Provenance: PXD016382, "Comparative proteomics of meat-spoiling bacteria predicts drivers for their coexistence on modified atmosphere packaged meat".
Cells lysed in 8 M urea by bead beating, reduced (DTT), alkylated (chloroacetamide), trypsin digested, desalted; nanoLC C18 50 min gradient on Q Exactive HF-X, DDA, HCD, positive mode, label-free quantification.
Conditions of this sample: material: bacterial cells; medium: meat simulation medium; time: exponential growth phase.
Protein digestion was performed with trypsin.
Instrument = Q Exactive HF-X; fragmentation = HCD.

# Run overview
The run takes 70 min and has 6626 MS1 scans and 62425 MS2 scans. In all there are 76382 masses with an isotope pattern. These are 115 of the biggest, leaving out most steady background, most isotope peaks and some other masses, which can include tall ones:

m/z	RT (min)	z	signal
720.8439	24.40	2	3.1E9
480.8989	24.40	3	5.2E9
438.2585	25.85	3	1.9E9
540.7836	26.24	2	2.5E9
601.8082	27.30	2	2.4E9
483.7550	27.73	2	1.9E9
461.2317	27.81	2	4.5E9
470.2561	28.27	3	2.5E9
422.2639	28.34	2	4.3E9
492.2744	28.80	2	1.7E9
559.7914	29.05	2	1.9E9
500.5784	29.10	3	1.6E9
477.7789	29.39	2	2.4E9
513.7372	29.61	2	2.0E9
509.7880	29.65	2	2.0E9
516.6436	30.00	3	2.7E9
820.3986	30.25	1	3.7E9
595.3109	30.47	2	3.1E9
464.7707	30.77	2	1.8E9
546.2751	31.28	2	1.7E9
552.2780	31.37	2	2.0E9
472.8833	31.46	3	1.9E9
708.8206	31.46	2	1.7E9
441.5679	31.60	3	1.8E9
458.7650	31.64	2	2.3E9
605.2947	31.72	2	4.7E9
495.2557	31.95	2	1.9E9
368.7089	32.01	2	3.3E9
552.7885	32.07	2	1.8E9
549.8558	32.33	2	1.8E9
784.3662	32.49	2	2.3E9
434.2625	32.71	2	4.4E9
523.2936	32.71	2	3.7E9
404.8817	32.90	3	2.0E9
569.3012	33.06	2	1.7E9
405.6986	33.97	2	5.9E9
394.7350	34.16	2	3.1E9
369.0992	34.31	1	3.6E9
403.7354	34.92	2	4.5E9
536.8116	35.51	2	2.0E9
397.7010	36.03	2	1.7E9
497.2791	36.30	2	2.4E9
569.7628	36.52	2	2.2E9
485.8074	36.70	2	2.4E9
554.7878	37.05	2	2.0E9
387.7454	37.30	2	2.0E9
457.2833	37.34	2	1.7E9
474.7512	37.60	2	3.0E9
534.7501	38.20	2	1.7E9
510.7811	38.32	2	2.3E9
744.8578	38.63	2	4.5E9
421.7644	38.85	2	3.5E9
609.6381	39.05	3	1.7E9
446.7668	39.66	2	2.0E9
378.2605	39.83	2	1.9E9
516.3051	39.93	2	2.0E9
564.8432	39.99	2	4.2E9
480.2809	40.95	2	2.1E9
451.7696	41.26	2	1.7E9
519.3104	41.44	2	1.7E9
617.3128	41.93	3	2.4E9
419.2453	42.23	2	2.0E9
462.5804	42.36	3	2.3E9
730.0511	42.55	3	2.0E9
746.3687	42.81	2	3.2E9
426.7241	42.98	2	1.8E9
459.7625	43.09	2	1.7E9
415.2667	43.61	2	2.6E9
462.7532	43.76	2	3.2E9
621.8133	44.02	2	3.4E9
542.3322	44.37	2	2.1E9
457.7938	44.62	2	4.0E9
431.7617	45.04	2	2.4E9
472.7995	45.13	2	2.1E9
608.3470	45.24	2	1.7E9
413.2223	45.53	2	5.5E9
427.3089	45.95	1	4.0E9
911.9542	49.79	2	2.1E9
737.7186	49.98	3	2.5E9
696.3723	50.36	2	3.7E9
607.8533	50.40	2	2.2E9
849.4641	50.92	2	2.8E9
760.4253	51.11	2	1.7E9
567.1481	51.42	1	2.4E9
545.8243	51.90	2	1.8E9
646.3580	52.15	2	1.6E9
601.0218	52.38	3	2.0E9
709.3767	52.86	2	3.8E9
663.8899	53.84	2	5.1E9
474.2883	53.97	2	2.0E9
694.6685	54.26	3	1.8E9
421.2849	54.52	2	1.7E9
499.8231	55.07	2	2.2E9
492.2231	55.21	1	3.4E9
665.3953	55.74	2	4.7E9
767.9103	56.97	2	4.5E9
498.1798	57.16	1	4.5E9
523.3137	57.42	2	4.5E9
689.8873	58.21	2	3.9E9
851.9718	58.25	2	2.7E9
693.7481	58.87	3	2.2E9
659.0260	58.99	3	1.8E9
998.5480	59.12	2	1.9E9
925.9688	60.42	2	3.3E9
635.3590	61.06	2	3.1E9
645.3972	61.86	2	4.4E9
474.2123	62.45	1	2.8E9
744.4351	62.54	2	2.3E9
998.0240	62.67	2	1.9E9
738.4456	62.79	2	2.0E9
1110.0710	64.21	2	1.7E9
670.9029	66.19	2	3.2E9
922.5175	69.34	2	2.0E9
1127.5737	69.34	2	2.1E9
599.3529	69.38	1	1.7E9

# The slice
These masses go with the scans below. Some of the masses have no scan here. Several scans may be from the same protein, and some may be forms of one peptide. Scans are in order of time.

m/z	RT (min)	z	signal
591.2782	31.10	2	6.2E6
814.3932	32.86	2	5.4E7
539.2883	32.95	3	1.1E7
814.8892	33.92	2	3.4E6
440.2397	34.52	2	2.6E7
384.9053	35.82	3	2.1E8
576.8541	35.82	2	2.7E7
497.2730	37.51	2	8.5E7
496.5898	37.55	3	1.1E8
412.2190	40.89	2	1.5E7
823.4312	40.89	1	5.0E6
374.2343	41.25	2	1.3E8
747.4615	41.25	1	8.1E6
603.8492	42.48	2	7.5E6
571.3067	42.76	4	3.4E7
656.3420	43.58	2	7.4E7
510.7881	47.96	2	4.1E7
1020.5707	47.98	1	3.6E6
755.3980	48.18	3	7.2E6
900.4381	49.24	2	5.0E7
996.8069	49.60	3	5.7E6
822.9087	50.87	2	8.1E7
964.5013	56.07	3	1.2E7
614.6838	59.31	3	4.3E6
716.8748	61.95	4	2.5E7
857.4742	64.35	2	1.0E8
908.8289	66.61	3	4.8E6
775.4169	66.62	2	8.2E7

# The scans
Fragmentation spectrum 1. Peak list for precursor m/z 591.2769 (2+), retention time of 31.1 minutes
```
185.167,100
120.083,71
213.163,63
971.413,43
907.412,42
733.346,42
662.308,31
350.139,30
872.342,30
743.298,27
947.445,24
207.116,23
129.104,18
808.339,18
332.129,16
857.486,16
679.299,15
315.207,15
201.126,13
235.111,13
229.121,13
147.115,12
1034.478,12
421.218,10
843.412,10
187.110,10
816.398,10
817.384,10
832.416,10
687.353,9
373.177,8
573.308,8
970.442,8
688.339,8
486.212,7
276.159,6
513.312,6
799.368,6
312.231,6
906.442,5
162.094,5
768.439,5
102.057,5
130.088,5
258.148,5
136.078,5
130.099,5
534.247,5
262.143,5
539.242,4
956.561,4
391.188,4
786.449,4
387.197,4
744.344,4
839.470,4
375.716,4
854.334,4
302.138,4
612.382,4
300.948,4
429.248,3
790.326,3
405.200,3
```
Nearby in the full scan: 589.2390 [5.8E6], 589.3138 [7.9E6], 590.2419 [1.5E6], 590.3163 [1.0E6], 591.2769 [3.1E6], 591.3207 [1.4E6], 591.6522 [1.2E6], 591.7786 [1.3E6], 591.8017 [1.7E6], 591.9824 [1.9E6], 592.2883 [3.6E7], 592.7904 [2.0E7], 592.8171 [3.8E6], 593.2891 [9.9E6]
Ranked matches:
1. FSDVAGAEEEK	0.99
Protein: ATP-dependent zinc metalloprotease FtsH (ftsH, A0AAW9K6C1)
Peak labels:
y1 +K: 147.12
y2 +E: 276.16
y3 +E: 405.20
y4 +E: 534.25
y6 +GA: 662.31
y7 +A: 733.35
y8 +V: 832.42
y9 +D: 947.45
y10 +S: 1034.48
b2 +FS: 235.11
b3 +D: 350.14
y1-H2O: 129.10
y1-NH3: 130.09
y2-H2O: 258.15
y3-H2O: 387.20
b3-H2O: 332.13
a2: 207.12
internal-SDV: 302.14
internal-SDVA: 373.18
imm(E): 102.06
imm(F): 120.08
Likely interfering peptide: KPSTVVSSAVENGSNPAK/3 at m/z 591.32, with y3 315.21, y4 429.25, b5 513.31, y6 573.31, b6 612.38, y7 687.35, b8 786.45, y8 816.40, b9 857.49

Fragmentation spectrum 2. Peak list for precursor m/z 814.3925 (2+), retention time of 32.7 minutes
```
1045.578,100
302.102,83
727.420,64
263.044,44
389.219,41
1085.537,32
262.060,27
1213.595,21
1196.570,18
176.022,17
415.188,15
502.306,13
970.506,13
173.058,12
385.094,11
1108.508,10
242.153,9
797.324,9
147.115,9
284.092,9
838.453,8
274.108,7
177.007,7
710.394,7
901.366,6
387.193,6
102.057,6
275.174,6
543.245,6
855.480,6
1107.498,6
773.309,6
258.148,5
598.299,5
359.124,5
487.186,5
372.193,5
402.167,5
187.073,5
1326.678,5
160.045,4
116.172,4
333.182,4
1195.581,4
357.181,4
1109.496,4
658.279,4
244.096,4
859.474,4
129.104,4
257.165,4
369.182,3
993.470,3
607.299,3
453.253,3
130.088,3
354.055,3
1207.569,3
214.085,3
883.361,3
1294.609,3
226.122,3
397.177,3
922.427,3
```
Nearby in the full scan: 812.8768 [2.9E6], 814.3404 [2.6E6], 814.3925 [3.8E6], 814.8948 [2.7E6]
Ranked matches:
1. DGEIQDDQPQINQK	0.99
Protein: ABC transporter ATP-binding protein (RAK27_02260, A0AAW9JYS4)
Peak labels:
y1 +K: 147.12
y2 +Q: 275.17
y3 +N: 389.22
y4 +I: 502.31
y6 +PQ: 727.42
y7 +Q: 855.48
y8 +D: 970.51
y9 +D: 1085.54
y10 +Q: 1213.60
y10^2: 607.30
y11 +I: 1326.68
b2 +DG: 173.06
b3 +E: 302.10
b4 +I: 415.19
b5 +Q: 543.25
b6 +D: 658.28
b7 +D: 773.31
b8 +Q: 901.37
y1-H2O: 129.10
y1-NH3: 130.09
y2-H2O: 257.17
y2-NH3: 258.15
y3-NH3: 372.19
y6-NH3: 710.39
y7-NH3: 838.45
y10-H2O: 1195.58
y10-NH3: 1196.57
y10-H2O^2: 598.30
b3-H2O: 284.09
b4-H2O: 397.18
b8-H2O: 883.36
a3: 274.11
a4: 387.19
internal-GE: 187.07
internal-QP: 226.12
internal-IQ: 242.15
internal-QD: 244.10
internal-IQD: 357.18
internal-QDD: 359.12
internal-PQIN: 453.25
internal-QDDQ: 487.19
imm(E): 102.06

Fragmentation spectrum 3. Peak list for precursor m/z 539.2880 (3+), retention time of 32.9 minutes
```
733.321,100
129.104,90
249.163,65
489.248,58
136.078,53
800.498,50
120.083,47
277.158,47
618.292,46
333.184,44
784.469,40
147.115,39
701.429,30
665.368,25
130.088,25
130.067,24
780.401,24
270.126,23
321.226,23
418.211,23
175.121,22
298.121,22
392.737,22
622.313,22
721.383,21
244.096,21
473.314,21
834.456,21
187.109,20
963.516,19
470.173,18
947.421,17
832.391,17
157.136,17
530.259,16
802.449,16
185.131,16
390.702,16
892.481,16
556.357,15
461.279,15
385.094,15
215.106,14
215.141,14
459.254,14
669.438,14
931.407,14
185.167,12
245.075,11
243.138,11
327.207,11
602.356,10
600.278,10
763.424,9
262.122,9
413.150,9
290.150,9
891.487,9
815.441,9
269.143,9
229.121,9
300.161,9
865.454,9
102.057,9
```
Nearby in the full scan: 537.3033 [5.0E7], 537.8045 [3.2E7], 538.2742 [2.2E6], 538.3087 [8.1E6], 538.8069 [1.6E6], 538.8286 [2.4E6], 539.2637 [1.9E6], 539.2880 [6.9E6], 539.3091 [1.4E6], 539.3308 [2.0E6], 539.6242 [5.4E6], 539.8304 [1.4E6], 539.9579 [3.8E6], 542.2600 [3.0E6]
Ranked matches:
1. KKIDALDVDEAQDR	0.99
Protein: ATP-dependent zinc metalloprotease FtsH (ftsH, A0AAW9K6C1)
Peak labels:
y1 +R: 175.12
y2 +D: 290.15
y3 +Q: 418.21
y4 +A: 489.25
y5 +E: 618.29
y6 +D: 733.32
y7 +V: 832.39
y8 +D: 947.42
b2^2 +KK: 129.10
b5 +IDA: 556.36
b6 +L: 669.44
b7 +D: 784.47
b7^2: 392.74
y5-H2O: 600.28
internal-IDA: 300.16
imm(E): 102.06

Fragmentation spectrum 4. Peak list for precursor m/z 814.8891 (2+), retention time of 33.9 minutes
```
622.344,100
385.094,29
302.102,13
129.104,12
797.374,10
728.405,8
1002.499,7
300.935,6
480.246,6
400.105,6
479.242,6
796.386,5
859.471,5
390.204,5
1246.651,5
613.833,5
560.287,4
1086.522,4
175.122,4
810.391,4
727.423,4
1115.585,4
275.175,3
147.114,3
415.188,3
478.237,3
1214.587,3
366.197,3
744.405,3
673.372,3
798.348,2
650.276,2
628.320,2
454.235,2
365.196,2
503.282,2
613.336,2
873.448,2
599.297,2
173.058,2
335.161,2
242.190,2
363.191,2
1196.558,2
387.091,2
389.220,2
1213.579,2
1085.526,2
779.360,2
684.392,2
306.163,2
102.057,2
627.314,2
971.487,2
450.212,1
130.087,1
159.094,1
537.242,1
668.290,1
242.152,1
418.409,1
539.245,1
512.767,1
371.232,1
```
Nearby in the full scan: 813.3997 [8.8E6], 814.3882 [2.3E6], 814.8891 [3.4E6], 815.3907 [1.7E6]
Compared with scan 2, the neutral mass is about 0.99 Da heavier. The peaks in common include scan 2's b2, b3, b4, y1 and y2. Moved by the same mass: that scan's y3 to 390.20, y6 to 728.41, y8 to 971.49, y9 to 1086.52, y10 to 1214.59.
Ranked matches:
1. DGEIQDDQPQIN[+0.9840]QK	0.90
Protein: ABC transporter ATP-binding protein (RAK27_02260, A0AAW9JYS4)
Peak labels:
y1 +K: 147.11
y2 +Q: 275.18
y3 +N[+0.9840]: 390.20
y6 +PQI: 728.41
y8 +DQ: 971.49
y9 +D: 1086.52
y10 +Q: 1214.59
b2 +DG: 173.06
b3 +E: 302.10
b4 +I: 415.19
y1-H2O: 129.10
y1-NH3: 130.09
y10-H2O: 1196.56
imm(E): 102.06

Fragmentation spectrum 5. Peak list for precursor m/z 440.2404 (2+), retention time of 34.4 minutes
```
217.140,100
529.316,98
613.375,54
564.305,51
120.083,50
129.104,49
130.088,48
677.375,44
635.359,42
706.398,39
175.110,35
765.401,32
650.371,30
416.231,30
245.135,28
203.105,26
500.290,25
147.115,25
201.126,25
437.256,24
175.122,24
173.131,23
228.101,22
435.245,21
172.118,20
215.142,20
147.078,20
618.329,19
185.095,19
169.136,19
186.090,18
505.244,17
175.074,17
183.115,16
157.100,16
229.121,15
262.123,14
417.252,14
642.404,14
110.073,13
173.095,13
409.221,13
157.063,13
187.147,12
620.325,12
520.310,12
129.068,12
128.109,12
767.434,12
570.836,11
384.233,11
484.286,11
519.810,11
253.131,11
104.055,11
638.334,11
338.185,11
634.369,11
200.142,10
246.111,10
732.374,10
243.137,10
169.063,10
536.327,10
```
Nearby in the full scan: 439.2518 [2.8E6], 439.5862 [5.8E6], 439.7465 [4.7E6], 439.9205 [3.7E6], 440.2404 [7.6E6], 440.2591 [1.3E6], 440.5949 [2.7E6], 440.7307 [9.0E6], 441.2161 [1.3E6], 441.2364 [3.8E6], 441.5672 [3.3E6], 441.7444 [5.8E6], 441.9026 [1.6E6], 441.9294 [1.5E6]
Ranked matches:
1. TTLEIM[+15.9949]R	0.55
2. TTIEIM[+15.9949]R	0.25
I/L variants: identical fragment masses.
Protein: ABC transporter ATP-binding protein (RAK27_02260, A0AAW9JYS4), if the peptide is right
Peak labels for the first candidate:
y1 +R: 175.12
y3 +IM[+15.9949]: 435.25
y5 +LE: 677.38
b2 +TT: 203.11
b2-H2O: 185.10
a2: 175.11
imm(M): 104.06

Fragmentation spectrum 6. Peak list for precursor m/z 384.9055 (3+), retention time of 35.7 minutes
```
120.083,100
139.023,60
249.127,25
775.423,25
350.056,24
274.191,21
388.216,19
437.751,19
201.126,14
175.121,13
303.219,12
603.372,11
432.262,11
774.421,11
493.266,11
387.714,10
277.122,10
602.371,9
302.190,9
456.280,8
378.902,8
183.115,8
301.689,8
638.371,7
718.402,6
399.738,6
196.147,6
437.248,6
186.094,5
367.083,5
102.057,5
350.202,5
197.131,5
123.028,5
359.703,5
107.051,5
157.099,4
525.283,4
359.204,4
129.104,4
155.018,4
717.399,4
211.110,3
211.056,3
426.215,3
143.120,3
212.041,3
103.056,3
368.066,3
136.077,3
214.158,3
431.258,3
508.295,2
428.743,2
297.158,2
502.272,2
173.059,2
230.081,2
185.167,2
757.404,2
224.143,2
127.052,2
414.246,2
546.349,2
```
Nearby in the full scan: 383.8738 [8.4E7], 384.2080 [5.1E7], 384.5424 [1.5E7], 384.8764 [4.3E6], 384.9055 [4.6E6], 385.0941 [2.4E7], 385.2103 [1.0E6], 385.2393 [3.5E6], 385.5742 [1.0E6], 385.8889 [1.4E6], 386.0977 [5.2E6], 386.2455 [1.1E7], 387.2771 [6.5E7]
Ranked matches:
1. QILVGRPDVR	0.90
Protein: ATP-dependent zinc metalloprotease FtsH (ftsH, A0AAW9K6C1)
Peak labels:
y1 +R: 175.12
y2 +V: 274.19
y6^2: 350.20
y7^2 +V: 399.74
y8^2 +L: 456.28
b2-H2O: 224.14
b8-H2O^2: 431.26
a2: 214.16
parent-H2O^3: 378.90
Likely interfering peptide: FEVGDGIEKR/3 at m/z 383.87, with b2 277.12, y2 303.22, y3 432.26, y5 602.37, y6 717.40, y7 774.42

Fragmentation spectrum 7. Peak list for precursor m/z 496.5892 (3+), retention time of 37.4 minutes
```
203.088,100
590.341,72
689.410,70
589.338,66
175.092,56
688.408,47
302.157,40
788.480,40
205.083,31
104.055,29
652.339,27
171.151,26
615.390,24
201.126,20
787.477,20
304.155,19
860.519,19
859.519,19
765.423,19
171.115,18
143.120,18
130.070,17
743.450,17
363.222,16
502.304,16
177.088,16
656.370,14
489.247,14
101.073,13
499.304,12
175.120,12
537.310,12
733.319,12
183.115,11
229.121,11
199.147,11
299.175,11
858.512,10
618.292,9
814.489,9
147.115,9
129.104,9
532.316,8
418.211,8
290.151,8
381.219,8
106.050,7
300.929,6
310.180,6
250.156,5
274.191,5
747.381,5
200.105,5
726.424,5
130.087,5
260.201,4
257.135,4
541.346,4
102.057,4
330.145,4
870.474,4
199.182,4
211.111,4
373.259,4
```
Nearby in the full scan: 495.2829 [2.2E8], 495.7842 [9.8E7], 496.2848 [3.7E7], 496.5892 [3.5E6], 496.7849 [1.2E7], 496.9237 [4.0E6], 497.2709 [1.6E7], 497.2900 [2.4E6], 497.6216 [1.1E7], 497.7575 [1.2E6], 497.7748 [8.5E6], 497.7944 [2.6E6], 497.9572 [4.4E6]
Compared with scan 3, this peptide measures about 128.10 Da lighter. Shared peaks include scan 3's y1, y2, y3, y4, y5 and y6. Moved by the same mass: scan 3's b6 to 541.35 (b5 here), b7 to 656.37 (b6 here).
Ranked matches:
1. KIDALDVDEAQDR	0.90
Protein: ATP-dependent zinc metalloprotease FtsH (ftsH, A0AAW9K6C1)
Peak labels:
y1 +R: 175.12
y2 +D: 290.15
y3 +Q: 418.21
y4 +A: 489.25
y5 +E: 618.29
y6 +D: 733.32
b5: 541.35
b6 +D: 656.37
b8 +VD: 870.47
imm(Q): 101.07
imm(E): 102.06

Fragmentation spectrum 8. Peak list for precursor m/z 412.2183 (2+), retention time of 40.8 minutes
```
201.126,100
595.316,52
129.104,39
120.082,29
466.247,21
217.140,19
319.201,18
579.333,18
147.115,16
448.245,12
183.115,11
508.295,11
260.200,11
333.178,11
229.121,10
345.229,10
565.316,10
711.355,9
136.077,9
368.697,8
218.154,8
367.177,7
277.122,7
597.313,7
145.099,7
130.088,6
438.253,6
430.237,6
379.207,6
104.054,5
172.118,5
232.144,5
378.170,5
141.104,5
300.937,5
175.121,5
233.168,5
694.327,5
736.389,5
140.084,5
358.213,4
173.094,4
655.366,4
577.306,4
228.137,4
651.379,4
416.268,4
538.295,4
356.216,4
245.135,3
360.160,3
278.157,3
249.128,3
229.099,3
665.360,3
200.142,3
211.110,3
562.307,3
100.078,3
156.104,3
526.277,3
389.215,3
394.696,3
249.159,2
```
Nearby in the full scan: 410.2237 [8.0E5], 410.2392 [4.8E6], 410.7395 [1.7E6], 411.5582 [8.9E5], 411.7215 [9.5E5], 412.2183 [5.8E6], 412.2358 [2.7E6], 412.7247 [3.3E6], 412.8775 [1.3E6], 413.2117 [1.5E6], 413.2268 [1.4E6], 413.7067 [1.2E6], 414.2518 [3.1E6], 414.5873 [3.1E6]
Ranked matches:
1. DLFETAK	0.98
Protein: ATP-dependent zinc metalloprotease FtsH (ftsH, A0AAW9K6C1)
Peak labels:
y1 +K: 147.12
y2 +A: 218.15
y3 +T: 319.20
y4 +E: 448.25
y5 +F: 595.32
b2 +DL: 229.12
y1-H2O: 129.10
y1-NH3: 130.09
y2-H2O: 200.14
y4-H2O: 430.24
y5-H2O: 577.31
b2-H2O: 211.11
a2: 201.13
internal-TA-CO: 145.10
internal-TA: 173.09
internal-FE-CO: 249.13
internal-FE: 277.12
internal-FET-H2O: 360.16
internal-FET: 378.17
imm(F): 120.08

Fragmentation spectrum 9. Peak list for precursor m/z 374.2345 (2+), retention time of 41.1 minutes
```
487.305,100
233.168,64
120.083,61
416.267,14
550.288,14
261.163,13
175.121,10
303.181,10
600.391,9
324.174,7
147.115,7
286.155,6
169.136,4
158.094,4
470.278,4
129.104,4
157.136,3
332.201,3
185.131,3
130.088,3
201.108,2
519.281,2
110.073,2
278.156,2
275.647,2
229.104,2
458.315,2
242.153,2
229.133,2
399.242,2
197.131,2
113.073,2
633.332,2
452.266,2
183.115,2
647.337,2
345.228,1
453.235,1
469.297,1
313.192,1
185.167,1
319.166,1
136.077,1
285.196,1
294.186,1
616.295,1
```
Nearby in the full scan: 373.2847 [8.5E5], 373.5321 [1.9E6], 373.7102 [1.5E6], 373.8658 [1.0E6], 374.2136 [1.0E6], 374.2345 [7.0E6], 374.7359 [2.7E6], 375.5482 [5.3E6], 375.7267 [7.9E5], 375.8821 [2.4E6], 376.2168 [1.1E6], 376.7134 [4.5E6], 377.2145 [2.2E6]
Ranked matches:
1. FIALGAR	0.99
Protein: ATP-dependent zinc metalloprotease FtsH (ftsH, A0AAW9K6C1)
Peak labels:
y1 +R: 175.12
y3 +GA: 303.18
y4 +L: 416.27
y5 +A: 487.31
y6 +I: 600.39
b2 +FI: 261.16
b3 +A: 332.20
y1-NH3: 158.09
y2-NH3: 229.13
y3-NH3: 286.16
y4-NH3: 399.24
y5-NH3: 470.28
a2: 233.17
internal-IA-CO: 157.14
internal-IA: 185.13
internal-ALG: 242.15
internal-ALGA: 313.19
imm(F): 120.08

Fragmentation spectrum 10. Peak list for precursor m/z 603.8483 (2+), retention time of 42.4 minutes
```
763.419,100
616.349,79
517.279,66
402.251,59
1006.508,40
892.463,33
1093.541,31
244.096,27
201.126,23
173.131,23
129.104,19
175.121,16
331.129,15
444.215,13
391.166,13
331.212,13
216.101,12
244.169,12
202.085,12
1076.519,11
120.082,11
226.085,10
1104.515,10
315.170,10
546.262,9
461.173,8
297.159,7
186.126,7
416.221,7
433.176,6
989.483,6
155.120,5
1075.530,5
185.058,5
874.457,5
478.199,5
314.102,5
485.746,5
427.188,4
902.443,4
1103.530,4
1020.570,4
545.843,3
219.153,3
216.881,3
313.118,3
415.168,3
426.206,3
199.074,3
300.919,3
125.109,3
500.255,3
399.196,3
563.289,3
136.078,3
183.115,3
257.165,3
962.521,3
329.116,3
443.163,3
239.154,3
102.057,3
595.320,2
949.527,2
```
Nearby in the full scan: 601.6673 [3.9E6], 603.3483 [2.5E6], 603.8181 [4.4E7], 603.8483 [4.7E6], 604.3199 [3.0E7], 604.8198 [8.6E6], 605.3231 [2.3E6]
Ranked matches: no peptide assigned

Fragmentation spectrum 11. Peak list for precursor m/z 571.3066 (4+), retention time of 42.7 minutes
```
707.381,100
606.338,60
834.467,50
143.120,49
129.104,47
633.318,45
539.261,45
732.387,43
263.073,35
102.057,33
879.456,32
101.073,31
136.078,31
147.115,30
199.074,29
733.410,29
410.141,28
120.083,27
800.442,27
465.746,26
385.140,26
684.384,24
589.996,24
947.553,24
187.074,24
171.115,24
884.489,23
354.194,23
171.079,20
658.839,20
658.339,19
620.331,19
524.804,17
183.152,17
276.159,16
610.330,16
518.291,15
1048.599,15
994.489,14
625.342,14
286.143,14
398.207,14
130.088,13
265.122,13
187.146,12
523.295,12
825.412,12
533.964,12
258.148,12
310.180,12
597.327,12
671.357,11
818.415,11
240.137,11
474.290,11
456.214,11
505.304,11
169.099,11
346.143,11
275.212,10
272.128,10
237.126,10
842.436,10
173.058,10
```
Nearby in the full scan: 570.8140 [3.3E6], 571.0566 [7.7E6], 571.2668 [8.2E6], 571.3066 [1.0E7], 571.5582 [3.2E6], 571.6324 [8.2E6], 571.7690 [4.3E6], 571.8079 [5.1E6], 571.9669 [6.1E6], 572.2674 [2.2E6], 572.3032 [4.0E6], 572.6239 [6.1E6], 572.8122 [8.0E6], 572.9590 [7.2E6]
Ranked matches:
1. QLKEDEVKEFSIQPSGGVYK isolated at M+1	0.90
Protein: ATP-dependent zinc metalloprotease FtsH (ftsH, A0AAW9K6C1)
Peak labels:
y1 +K: 147.12
y2 +Y: 310.18
y5 +GGV: 523.30
y6 +S: 610.33
y7 +P: 707.38
y7^2: 354.19
b7: 842.44
y1-H2O: 129.10
y1-NH3: 130.09
y8-NH3: 818.42
b7-NH3: 825.41
b11-H2O^2: 658.34
a1: 101.07
internal-PSGGV: 398.21
imm(E): 102.06
imm(F): 120.08
imm(Y): 136.08
b11-H2O^2+i: 658.84

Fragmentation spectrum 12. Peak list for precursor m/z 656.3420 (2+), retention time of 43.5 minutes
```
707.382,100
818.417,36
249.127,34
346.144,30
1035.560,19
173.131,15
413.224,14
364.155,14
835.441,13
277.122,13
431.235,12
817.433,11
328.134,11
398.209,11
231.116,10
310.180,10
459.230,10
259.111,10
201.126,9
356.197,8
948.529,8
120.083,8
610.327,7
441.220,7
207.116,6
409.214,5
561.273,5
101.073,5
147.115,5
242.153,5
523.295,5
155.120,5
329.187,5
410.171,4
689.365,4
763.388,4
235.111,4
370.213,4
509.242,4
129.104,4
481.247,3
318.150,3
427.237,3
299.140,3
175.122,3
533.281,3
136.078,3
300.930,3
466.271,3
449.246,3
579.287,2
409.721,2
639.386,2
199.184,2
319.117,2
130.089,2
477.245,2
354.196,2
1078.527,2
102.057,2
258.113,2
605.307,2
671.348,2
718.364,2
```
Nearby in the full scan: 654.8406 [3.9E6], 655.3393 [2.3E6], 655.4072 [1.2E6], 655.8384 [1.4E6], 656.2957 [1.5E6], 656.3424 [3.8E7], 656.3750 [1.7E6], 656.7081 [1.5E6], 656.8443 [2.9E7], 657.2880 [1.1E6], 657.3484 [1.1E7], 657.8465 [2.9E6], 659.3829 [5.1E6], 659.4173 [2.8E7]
Ranked matches:
1. EFSIQPSGGVYK	0.99
Protein: ATP-dependent zinc metalloprotease FtsH (ftsH, A0AAW9K6C1)
Peak labels:
y1 +K: 147.12
y2 +Y: 310.18
y4 +GV: 466.27
y5 +G: 523.30
y6 +S: 610.33
y7 +P: 707.38
y7^2: 354.20
y8 +Q: 835.44
y9 +I: 948.53
y10 +S: 1035.56
b2 +EF: 277.12
b3 +S: 364.16
b4 +I: 477.25
b5 +Q: 605.31
y1-H2O: 129.10
y1-NH3: 130.09
y4-NH3: 449.25
y7-H2O: 689.37
y8-H2O: 817.43
y8-NH3: 818.42
b2-H2O: 259.11
b3-H2O: 346.14
b4-H2O: 459.23
a1: 102.06
a2: 249.13
internal-SI-CO: 173.13
internal-SI: 201.13
internal-FS-CO: 207.12
internal-FS: 235.11
internal-IQ: 242.15
internal-PSGG: 299.14
internal-SIQ: 329.19
internal-PSGGV: 398.21
internal-PSGGVY: 561.27
imm(Q): 101.07
imm(F): 120.08
imm(Y): 136.08

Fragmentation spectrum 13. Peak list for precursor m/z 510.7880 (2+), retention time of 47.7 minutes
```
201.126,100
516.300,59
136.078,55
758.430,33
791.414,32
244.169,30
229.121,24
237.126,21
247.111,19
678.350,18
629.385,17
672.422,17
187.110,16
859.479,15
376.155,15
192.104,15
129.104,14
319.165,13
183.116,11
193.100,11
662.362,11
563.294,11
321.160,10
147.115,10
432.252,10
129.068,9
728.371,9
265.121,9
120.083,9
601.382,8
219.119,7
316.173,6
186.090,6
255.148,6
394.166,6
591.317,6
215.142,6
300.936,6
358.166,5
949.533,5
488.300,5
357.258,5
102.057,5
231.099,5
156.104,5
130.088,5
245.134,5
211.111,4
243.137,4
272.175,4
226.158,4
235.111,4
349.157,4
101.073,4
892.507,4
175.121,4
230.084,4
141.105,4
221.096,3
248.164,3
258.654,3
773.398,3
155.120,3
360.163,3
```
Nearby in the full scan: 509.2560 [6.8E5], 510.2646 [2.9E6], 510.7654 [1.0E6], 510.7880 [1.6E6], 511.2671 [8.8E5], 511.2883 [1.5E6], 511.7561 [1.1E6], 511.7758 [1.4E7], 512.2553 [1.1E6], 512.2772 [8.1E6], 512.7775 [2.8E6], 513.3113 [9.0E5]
Ranked matches:
1. AGGYAIMLPK	0.99
Protein: ATP-dependent zinc metalloprotease FtsH (ftsH, A0AAW9K6C1)
Peak labels:
y1 +K: 147.12
y2 +P: 244.17
y3 +L: 357.26
y4 +M: 488.30
y5 +I: 601.38
y6 +A: 672.42
y8 +GY: 892.51
y9 +G: 949.53
b2 +AG: 129.07
b3 +G: 186.09
b4 +Y: 349.16
y1-H2O: 129.10
y1-NH3: 130.09
y2-H2O: 226.16
a2: 101.07
a4: 321.16
internal-AIM: 316.17
imm(Y): 136.08
Likely interfering peptide: YTELPFPR/2 at m/z 511.78, with y1 175.12, b2 265.12, y2 272.18, b3 394.17, y4 516.30, y5 629.39, y6 758.43, y7 859.48

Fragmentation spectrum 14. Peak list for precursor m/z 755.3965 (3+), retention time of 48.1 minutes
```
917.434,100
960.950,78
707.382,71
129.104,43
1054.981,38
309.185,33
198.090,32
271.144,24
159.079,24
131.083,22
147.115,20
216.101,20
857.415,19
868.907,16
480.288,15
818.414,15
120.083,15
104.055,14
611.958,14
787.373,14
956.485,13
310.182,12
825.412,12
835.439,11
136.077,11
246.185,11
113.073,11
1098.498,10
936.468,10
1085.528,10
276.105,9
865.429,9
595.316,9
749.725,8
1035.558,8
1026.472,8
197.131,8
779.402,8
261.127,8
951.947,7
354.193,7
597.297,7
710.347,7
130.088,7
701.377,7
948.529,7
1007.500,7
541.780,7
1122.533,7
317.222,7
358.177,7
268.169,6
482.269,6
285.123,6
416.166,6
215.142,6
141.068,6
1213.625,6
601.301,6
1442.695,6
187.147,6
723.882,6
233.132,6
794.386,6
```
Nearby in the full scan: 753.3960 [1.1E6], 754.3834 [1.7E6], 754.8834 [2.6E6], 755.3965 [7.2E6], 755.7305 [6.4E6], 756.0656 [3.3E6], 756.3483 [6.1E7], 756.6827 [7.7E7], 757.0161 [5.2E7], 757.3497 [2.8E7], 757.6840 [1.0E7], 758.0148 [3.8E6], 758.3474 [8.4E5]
Relative to scan 12, this peptide measures about 952.50 Da heavier. Recurring here: scan 12's y1, y2, y7, y7^2, y8, y9 and y10.
Ranked matches:
1. [-17.0265]-QLKEDEVKEFSIQPSGGVYK	0.99
Protein: ATP-dependent zinc metalloprotease FtsH (ftsH, A0AAW9K6C1)
Peak labels:
y1 +K: 147.12
y2 +Y: 310.18
y7: 707.38
y7^2: 354.19
y8 +Q: 835.44
y9 +I: 948.53
y10 +S: 1035.56
y17^2: 956.49
b4: 482.27
b5 +D: 597.30
b7 +EV: 825.41
b9^2 +KE: 541.78
b13^2: 779.40
y1-H2O: 129.10
y1-NH3: 130.09
y8-NH3: 818.41
a2: 197.13
parent-NH3^3: 749.73
imm(F): 120.08
imm(Y): 136.08
Likely interfering peptide: ASGMSPYMNDKEVFDDYAVK/3 at m/z 756.35, with b2 159.08, b3 216.10, y2 246.19, y3 317.22, y4 480.29, y5 595.32, y6 710.35, y7 857.42, y9 1085.53, y10 1213.63, y12 1442.70

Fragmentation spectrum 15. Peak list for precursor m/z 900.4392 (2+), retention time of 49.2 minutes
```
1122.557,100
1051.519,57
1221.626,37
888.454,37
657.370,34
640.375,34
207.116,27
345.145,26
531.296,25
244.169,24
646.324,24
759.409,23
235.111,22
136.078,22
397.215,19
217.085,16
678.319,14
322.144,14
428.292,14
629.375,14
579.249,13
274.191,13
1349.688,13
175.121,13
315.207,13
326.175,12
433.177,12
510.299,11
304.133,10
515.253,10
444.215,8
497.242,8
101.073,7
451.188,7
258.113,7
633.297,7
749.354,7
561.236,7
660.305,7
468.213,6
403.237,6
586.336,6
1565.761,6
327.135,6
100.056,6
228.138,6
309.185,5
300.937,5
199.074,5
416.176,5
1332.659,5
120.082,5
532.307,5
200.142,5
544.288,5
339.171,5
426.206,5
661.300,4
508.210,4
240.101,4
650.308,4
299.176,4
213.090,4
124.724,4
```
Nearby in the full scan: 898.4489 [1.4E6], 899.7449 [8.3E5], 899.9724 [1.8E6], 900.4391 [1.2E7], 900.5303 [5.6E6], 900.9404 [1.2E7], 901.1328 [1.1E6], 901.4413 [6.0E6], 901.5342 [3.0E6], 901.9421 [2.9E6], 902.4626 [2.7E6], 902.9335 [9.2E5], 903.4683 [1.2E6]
Ranked matches:
1. AYSEQVAYEIDQEVR	0.99
Protein: ATP-dependent zinc metalloprotease FtsH (ftsH, A0AAW9K6C1)
Peak labels:
y1 +R: 175.12
y2 +V: 274.19
y3 +E: 403.24
y4 +Q: 531.30
y5 +D: 646.32
y6 +I: 759.41
y7 +E: 888.45
y8 +Y: 1051.52
y9 +A: 1122.56
y10 +V: 1221.63
y11 +Q: 1349.69
y13 +SE: 1565.76
b2 +AY: 235.11
b3 +S: 322.14
b4 +E: 451.19
b5 +Q: 579.25
b6 +V: 678.32
b7 +A: 749.35
y11-NH3: 1332.66
b3-H2O: 304.13
b4-H2O: 433.18
b5-H2O: 561.24
b6-H2O: 660.31
a2: 207.12
internal-SE-H2O: 199.07
internal-QV-CO: 200.14
internal-SE: 217.09
internal-QV: 228.14
internal-EQ-H2O: 240.10
internal-EQ: 258.11
internal-QVA: 299.18
internal-SEQ-H2O: 327.14
internal-SEQ: 345.15
internal-SEQV: 444.22
internal-YSEQ: 508.21
imm(Q): 101.07
imm(Y): 136.08

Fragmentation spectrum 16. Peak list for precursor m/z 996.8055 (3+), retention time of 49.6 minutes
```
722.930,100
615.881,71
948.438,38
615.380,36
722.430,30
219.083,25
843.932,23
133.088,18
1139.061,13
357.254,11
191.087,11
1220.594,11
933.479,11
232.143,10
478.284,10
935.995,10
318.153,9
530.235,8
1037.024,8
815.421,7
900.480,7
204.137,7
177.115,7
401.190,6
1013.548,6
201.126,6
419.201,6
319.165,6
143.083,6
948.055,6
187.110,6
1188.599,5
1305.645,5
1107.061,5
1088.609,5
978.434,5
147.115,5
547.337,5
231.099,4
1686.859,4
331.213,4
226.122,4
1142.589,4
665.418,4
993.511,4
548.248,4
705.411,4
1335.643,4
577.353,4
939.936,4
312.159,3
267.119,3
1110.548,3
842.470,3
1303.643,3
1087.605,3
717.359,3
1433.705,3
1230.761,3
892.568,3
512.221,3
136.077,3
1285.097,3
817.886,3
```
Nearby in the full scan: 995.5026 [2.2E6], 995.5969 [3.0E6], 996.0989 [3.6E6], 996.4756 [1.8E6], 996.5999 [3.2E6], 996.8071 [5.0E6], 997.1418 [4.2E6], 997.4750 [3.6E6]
Ranked matches:
1. SMVTEYGM[+15.9949]SDALGPVQYEGNHQVFVGR isolated at M+1	0.99
Protein: ATP-dependent zinc metalloprotease FtsH (ftsH, A0AAW9K6C1)
Peak labels:
y2 +GR: 232.14
y3 +V: 331.21
y4 +F: 478.28
y5 +V: 577.35
y6 +Q: 705.41
y7 +H: 842.47
y9 +GN: 1013.55
y10 +E: 1142.59
y11 +Y: 1305.65
y12 +Q: 1433.71
y12^2: 717.36
y14^2 +PV: 815.42
y15 +G: 1686.86
y15^2: 843.93
y16^2 +L: 900.48
y17^2 +A: 936.00
y18^2 +D: 993.51
y19^2 +S: 1037.02
y20^2 +M[+15.9949]: 1110.55
y21^2 +G: 1139.06
y22^2 +Y: 1220.59
y23^2 +E: 1285.10
y24^2 +T: 1335.64
b2 +SM: 219.08
b3 +V: 318.15
b4 +T: 419.20
b5 +E: 548.25
y21-CH4SO^2: 1107.06
y24-CH4SO^2: 1303.64
b4-H2O: 401.19
b5-H2O: 530.24
a2: 191.09
imm(Y): 136.08

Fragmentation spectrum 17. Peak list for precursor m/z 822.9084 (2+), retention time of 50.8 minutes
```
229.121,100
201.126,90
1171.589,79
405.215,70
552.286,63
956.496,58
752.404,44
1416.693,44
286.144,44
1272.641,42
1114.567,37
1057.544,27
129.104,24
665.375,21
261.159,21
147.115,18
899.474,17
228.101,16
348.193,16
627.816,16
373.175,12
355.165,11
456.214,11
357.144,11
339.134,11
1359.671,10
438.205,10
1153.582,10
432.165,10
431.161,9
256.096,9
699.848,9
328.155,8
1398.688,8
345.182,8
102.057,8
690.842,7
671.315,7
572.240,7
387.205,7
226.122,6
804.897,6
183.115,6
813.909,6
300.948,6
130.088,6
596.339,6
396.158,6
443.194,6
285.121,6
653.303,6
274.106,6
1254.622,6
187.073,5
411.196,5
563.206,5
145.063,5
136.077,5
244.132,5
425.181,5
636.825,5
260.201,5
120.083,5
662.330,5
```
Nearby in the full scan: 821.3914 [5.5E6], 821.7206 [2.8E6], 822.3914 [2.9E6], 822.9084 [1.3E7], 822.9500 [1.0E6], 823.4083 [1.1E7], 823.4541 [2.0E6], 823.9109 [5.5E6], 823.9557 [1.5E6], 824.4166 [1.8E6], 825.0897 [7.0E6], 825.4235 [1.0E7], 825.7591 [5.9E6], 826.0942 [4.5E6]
Ranked matches:
1. VEGSTGGTGFSLFGSNK	0.99
Protein: ATP-dependent zinc metalloprotease FtsH (ftsH, A0AAW9K6C1)
Peak labels:
y1 +K: 147.12
y2 +N: 261.16
y3 +S: 348.19
y4 +G: 405.22
y5 +F: 552.29
y6 +L: 665.38
y7 +S: 752.40
y8 +F: 899.47
y9 +G: 956.50
y10 +T: 1057.54
y11 +G: 1114.57
y12 +G: 1171.59
y13 +T: 1272.64
y13^2: 636.83
y14 +S: 1359.67
y15 +G: 1416.69
b2 +VE: 229.12
b3 +G: 286.14
b4 +S: 373.18
y1-H2O: 129.10
y1-NH3: 130.09
y2-NH3: 244.13
y4-H2O: 387.21
y12-H2O: 1153.58
y13-H2O: 1254.62
y13-H2O^2: 627.82
y15-H2O: 1398.69
y15-H2O^2: 699.85
b4-H2O: 355.17
b5-H2O: 456.21
b8-H2O: 671.32
a2: 201.13
a4: 345.18
parent-H2O^2: 813.91
internal-GS: 145.06
internal-EG: 187.07
internal-EGS-H2O: 256.10
internal-EGS: 274.11
imm(E): 102.06
imm(F): 120.08

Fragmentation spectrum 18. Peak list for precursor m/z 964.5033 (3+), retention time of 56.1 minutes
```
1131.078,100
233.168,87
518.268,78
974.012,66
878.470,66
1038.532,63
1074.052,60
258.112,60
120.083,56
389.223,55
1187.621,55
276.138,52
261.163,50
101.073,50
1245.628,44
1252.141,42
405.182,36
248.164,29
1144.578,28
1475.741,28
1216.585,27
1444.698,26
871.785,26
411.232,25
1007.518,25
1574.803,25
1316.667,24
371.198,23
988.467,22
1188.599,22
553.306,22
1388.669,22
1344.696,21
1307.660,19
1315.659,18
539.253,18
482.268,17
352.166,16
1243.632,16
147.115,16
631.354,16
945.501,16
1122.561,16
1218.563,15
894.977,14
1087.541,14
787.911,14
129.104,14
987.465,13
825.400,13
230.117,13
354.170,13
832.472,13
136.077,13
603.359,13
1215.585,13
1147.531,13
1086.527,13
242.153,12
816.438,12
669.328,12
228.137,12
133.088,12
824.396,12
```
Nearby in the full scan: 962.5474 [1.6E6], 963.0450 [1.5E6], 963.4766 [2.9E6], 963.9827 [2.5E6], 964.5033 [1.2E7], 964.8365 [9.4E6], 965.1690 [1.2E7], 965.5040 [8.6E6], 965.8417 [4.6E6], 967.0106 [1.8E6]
Ranked matches:
1. IFQELNAEGTTIVMVTHEPEVAAYTK	0.99
Protein: ABC transporter ATP-binding protein (RAK27_02260, A0AAW9JYS4)
Peak labels:
y1 +K: 147.12
y2 +T: 248.16
y3 +Y: 411.23
y4 +A: 482.27
y5 +A: 553.31
y8 +PEV: 878.47
y9 +E: 1007.52
y10 +H: 1144.58
y11 +T: 1245.63
y12 +V: 1344.70
y13 +M: 1475.74
y14 +V: 1574.80
y14^2: 787.91
y16^2 +TI: 894.98
y17^2 +T: 945.50
y18^2 +G: 974.01
y19^2 +E: 1038.53
y20^2 +A: 1074.05
y21^2 +N: 1131.08
y22^2 +L: 1187.62
y23^2 +E: 1252.14
b2 +IF: 261.16
b3 +Q: 389.22
b4 +E: 518.27
b5 +L: 631.35
b7 +NA: 816.44
y1-H2O: 129.10
y21-NH3^2: 1122.56
y23-NH3^2: 1243.63
y24-NH3^2: 1307.66
b10-NH3: 1086.53
a2: 233.17
a5: 603.36
internal-LN: 228.14
internal-QE-CO: 230.12
internal-QE: 258.11
internal-FQ: 276.14
internal-QEL: 371.20
internal-FQE: 405.18
imm(Q): 101.07
imm(F): 120.08
imm(Y): 136.08
Likely interfering peptide: LAGVSIGLAMNSVDYYQK/2 at m/z 965.01, with b3 242.15, y9 1147.53, y10 1218.56, y12 1388.67

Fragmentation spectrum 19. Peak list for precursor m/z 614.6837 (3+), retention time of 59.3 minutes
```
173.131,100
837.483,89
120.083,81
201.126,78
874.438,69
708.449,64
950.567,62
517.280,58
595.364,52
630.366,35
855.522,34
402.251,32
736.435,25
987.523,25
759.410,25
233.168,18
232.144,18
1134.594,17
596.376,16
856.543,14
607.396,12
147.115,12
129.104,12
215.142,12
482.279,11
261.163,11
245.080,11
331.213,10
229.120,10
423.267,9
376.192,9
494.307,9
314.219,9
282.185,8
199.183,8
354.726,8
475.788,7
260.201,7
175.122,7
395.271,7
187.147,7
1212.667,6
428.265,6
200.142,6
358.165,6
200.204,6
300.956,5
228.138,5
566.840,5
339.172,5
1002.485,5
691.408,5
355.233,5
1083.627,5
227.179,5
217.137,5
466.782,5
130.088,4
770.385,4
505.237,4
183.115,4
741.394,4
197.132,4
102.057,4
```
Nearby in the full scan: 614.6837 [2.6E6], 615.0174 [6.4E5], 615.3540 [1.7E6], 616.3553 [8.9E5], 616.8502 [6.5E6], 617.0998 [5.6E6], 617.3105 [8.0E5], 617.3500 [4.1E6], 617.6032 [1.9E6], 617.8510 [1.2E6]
Ranked matches:
1. KNAPAIIFIDEIDAVGR	0.98
Protein: ATP-dependent zinc metalloprotease FtsH (ftsH, A0AAW9K6C1)
Peak labels:
y1 +R: 175.12
y2 +G: 232.14
y3 +V: 331.21
y4 +A: 402.25
y5 +D: 517.28
y6 +I: 630.37
y7 +E: 759.41
y8 +D: 874.44
y9 +I: 987.52
y10 +F: 1134.59
b5: 482.28
b6 +I: 595.36
b7 +I: 708.45
b7^2: 354.73
b8 +F: 855.52
b8^2: 428.27
b10 +ID: 1083.63
y7-H2O: 741.39
internal-II-CO: 199.18
internal-ID-CO: 201.13
internal-II: 227.18
internal-AVG: 228.14
internal-ID: 229.12
internal-IF-CO: 233.17
internal-DE: 245.08
internal-IF: 261.16
internal-PAI: 282.19
internal-IDE: 358.17
internal-FID: 376.19
internal-PAII: 395.27
internal-FIDE: 505.24
imm(E): 102.06
imm(F): 120.08

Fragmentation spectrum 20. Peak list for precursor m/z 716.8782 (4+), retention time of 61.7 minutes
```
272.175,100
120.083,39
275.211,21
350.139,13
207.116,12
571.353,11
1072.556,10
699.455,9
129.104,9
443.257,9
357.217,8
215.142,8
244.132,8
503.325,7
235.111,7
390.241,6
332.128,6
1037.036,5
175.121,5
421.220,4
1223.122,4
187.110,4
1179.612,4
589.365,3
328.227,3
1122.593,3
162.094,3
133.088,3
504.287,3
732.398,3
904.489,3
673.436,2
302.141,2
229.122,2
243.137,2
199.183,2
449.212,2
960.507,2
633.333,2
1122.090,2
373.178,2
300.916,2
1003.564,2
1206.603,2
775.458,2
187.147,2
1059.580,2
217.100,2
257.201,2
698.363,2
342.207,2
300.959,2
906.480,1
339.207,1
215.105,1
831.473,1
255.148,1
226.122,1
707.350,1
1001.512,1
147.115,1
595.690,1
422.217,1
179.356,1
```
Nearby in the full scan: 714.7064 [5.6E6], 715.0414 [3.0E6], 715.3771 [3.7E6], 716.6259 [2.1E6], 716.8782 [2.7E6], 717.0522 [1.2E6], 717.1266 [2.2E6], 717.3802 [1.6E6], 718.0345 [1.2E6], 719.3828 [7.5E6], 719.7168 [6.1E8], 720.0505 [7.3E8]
Ranked matches:
1. FSDVAGAEEEKQELVEVVEFLKDPR isolated at M+1	0.90
Protein: ATP-dependent zinc metalloprotease FtsH (ftsH, A0AAW9K6C1)
Peak labels:
y1 +R: 175.12
y2 +P: 272.18
y6: 775.46
y8 +VE: 1003.56
b2 +FS: 235.11
b3 +D: 350.14
b4 +V: 449.21
y2-NH3: 255.15
b2-H2O: 217.10
b3-H2O: 332.13
a2: 207.12
internal-DV-CO: 187.11
internal-DV: 215.11
internal-EL-CO: 215.14
internal-VE: 229.12
internal-EL: 243.14
internal-KD: 244.13
internal-SDV: 302.14
internal-ELV: 342.21
internal-LKD: 357.22
internal-SDVA: 373.18
internal-FLKD: 504.29
imm(F): 120.08

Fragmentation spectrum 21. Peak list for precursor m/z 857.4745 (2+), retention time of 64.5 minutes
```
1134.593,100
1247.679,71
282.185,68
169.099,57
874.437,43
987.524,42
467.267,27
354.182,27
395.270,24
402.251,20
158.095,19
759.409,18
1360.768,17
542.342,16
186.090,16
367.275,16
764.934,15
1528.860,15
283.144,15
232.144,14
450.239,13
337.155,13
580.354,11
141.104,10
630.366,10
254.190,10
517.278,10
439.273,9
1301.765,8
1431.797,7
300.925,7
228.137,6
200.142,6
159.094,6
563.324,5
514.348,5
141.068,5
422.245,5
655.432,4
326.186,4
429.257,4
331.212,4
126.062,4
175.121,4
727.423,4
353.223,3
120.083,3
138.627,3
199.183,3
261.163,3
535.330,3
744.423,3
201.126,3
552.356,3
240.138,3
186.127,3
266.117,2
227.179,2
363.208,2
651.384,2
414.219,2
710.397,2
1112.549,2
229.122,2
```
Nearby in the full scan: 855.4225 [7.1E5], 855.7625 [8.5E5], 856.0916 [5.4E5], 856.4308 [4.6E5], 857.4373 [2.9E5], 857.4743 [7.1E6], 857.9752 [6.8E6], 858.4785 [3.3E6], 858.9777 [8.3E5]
Compared with scan 19, this peptide measures about 128.09 Da lighter. Recurring here: that scan's y3, y4, y5, y6, y7, y8, y9 and y10. Shifted by that mass: that scan's b5 to 354.18 (b4 here), b6 to 467.27 (b5 here), b7 to 580.35 (b6 here), b8 to 727.42 (b7 here).
Ranked matches:
1. NAPAIIFIDEIDAVGR	0.99
Protein: ATP-dependent zinc metalloprotease FtsH (ftsH, A0AAW9K6C1)
Peak labels:
y1 +R: 175.12
y2 +G: 232.14
y3 +V: 331.21
y4 +A: 402.25
y5 +D: 517.28
y6 +I: 630.37
y7 +E: 759.41
y8 +D: 874.44
y9 +I: 987.52
y10 +F: 1134.59
y11 +I: 1247.68
y12 +I: 1360.77
y13 +A: 1431.80
y14 +P: 1528.86
y14^2: 764.93
b2 +NA: 186.09
b3 +P: 283.14
b4 +A: 354.18
b5 +I: 467.27
b6 +I: 580.35
b7 +F: 727.42
b3-NH3: 266.12
b4-NH3: 337.16
b5-NH3: 450.24
b6-NH3: 563.32
b7-NH3: 710.40
a2: 158.10
a4: 326.19
a5: 439.27
a6: 552.36
internal-AP-CO: 141.10
internal-AP: 169.10
internal-II-CO: 199.18
internal-ID-CO: 201.13
internal-II: 227.18
internal-AVG: 228.14
internal-ID: 229.12
internal-APA: 240.14
internal-IF: 261.16
internal-PAI: 282.19
internal-APAI: 353.22
internal-PAII: 395.27
internal-PAIIF: 542.34
imm(F): 120.08

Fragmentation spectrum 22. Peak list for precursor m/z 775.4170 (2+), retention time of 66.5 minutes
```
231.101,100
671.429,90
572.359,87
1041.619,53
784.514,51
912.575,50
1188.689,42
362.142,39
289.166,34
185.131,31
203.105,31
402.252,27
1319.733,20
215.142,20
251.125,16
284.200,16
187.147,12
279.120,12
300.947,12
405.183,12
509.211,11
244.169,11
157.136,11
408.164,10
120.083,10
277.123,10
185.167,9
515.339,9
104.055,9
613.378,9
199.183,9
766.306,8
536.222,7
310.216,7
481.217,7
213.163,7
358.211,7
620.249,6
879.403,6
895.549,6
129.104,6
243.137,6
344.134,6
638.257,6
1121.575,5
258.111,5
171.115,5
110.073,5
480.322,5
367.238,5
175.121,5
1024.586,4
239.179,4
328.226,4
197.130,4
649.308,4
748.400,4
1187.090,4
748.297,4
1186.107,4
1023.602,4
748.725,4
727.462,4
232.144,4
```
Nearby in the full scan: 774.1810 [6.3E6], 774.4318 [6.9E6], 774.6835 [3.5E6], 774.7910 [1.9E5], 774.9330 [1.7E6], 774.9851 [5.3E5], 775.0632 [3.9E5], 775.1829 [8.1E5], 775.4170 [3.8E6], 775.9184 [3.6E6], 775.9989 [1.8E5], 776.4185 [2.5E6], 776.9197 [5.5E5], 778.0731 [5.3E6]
Ranked matches:
1. TEMFEQIVGLLGGR	0.99
Protein: ATP-dependent zinc metalloprotease FtsH (ftsH, A0AAW9K6C1)
Peak labels:
y1 +R: 175.12
y2 +G: 232.14
y3 +G: 289.17
y4 +L: 402.25
y5 +L: 515.34
y6 +G: 572.36
y7 +V: 671.43
y8 +I: 784.51
y9 +Q: 912.58
y10 +E: 1041.62
y11 +F: 1188.69
y12 +M: 1319.73
b2 +TE: 231.10
b3 +M: 362.14
b4 +F: 509.21
b5 +E: 638.26
b7 +QI: 879.40
y9-NH3: 895.55
y10-H2O: 1023.60
y10-NH3: 1024.59
b3-H2O: 344.13
b5-H2O: 620.25
a2: 203.11
a4: 481.22
internal-GL: 171.12
internal-IV-CO: 185.17
internal-IV: 213.16
internal-MF-CO: 251.13
internal-EQ: 258.11
internal-FE: 277.12
internal-MF: 279.12
internal-GLL: 284.20
internal-FEQ: 405.18
internal-EMF: 408.16
internal-MFEQ: 536.22
imm(M): 104.06
imm(F): 120.08

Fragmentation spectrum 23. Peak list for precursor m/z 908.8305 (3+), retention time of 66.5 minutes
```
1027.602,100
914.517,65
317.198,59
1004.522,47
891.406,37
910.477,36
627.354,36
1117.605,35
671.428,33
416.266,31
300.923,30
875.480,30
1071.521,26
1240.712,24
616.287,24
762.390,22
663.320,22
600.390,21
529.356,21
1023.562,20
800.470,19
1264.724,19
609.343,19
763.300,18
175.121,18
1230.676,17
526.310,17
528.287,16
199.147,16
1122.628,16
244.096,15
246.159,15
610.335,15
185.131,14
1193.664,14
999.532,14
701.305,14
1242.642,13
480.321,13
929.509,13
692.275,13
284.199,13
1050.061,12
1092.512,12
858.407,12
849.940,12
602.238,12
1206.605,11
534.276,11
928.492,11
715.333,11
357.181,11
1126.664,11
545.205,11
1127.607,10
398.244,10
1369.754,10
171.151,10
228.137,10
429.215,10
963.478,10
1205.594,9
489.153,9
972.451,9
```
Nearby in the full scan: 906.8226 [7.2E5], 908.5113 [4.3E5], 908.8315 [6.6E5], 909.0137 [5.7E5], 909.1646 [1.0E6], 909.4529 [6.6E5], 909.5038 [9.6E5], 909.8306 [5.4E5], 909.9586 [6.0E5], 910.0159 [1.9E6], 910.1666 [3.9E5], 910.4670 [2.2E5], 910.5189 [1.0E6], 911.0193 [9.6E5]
Ranked matches:
1. VVAQQTPGFAGADLENVLNEAALVAAR	0.99
Protein: ATP-dependent zinc metalloprotease FtsH (ftsH, A0AAW9K6C1)
Peak labels:
y1 +R: 175.12
y2 +A: 246.16
y3 +A: 317.20
y4 +V: 416.27
y5 +L: 529.36
y6 +A: 600.39
y7 +A: 671.43
y8 +E: 800.47
y9 +N: 914.52
y10 +L: 1027.60
y11 +V: 1126.66
y12 +N: 1240.71
y13 +E: 1369.75
b2 +VV: 199.15
b4 +AQ: 398.24
b5 +Q: 526.31
b6 +T: 627.35
b9 +PGF: 928.49
b10 +A: 999.53
b12 +GA: 1127.61
b6-H2O: 609.34
a2: 171.15
internal-AL: 185.13
internal-LN: 228.14
internal-EN: 244.10
internal-ALV: 284.20
internal-LEN: 357.18
internal-AQQT: 429.22

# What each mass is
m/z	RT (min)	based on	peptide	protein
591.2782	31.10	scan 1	FSDVAGAEEEK	ftsH
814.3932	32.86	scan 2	DGEIQDDQPQINQK	ABC transporter ATP-binding protein (A0AAW9JYS4)
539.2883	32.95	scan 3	KKIDALDVDEAQDR	ftsH
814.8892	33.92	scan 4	DGEIQDDQPQIN[+0.9840]QK	ABC transporter ATP-binding protein (A0AAW9JYS4)
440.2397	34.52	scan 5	TTLEIM[+15.9949]R (uncertain)	ABC transporter ATP-binding protein (A0AAW9JYS4), if the peptide is right
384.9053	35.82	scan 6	QILVGRPDVR	ftsH
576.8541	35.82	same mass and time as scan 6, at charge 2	QILVGRPDVR	ftsH
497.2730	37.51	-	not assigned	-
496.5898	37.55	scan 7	KIDALDVDEAQDR	ftsH
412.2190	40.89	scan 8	DLFETAK	ftsH
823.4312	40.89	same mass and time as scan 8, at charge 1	DLFETAK	ftsH
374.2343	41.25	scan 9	FIALGAR	ftsH
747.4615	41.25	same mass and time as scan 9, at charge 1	FIALGAR	ftsH
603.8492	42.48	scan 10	not assigned	-
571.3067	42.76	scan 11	QLKEDEVKEFSIQPSGGVYK isolated at M+1	ftsH
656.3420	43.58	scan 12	EFSIQPSGGVYK	ftsH
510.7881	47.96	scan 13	AGGYAIMLPK	ftsH
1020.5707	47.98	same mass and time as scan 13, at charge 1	AGGYAIMLPK	ftsH
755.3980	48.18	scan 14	[-17.0265]-QLKEDEVKEFSIQPSGGVYK	ftsH
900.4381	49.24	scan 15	AYSEQVAYEIDQEVR	ftsH
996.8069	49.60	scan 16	SMVTEYGM[+15.9949]SDALGPVQYEGNHQVFVGR isolated at M+1	ftsH
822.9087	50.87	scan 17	VEGSTGGTGFSLFGSNK	ftsH
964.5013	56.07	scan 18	IFQELNAEGTTIVMVTHEPEVAAYTK	ABC transporter ATP-binding protein (A0AAW9JYS4)
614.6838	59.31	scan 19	KNAPAIIFIDEIDAVGR	ftsH
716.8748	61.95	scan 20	FSDVAGAEEEKQELVEVVEFLKDPR isolated at M+1	ftsH
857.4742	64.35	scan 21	NAPAIIFIDEIDAVGR	ftsH
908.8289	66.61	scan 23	VVAQQTPGFAGADLENVLNEAALVAAR	ftsH
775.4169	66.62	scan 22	TEMFEQIVGLLGGR	ftsH

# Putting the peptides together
- Scans 1, 3, 6, 7, 8, 9, 11, 12, 13, 14, 15, 16, 17, 19, 20, 21, 22 and 23: 17 peptides of ATP-dependent zinc metalloprotease FtsH (ftsH, A0AAW9K6C1). These scans cover residues 47-66, 77-93, 191-215, 217-223, 275-298, 356-365, 388-414, 418-431, 482-491, 500-513, 540-566 and 573-587 of its 711 residues.
- Scans 2, 4 and 18: 2 peptides of ABC transporter ATP-binding protein (RAK27_02260, A0AAW9JYS4). These scans cover residues 183-208 and 215-228 of its 230 residues. Scan 5 may belong here too.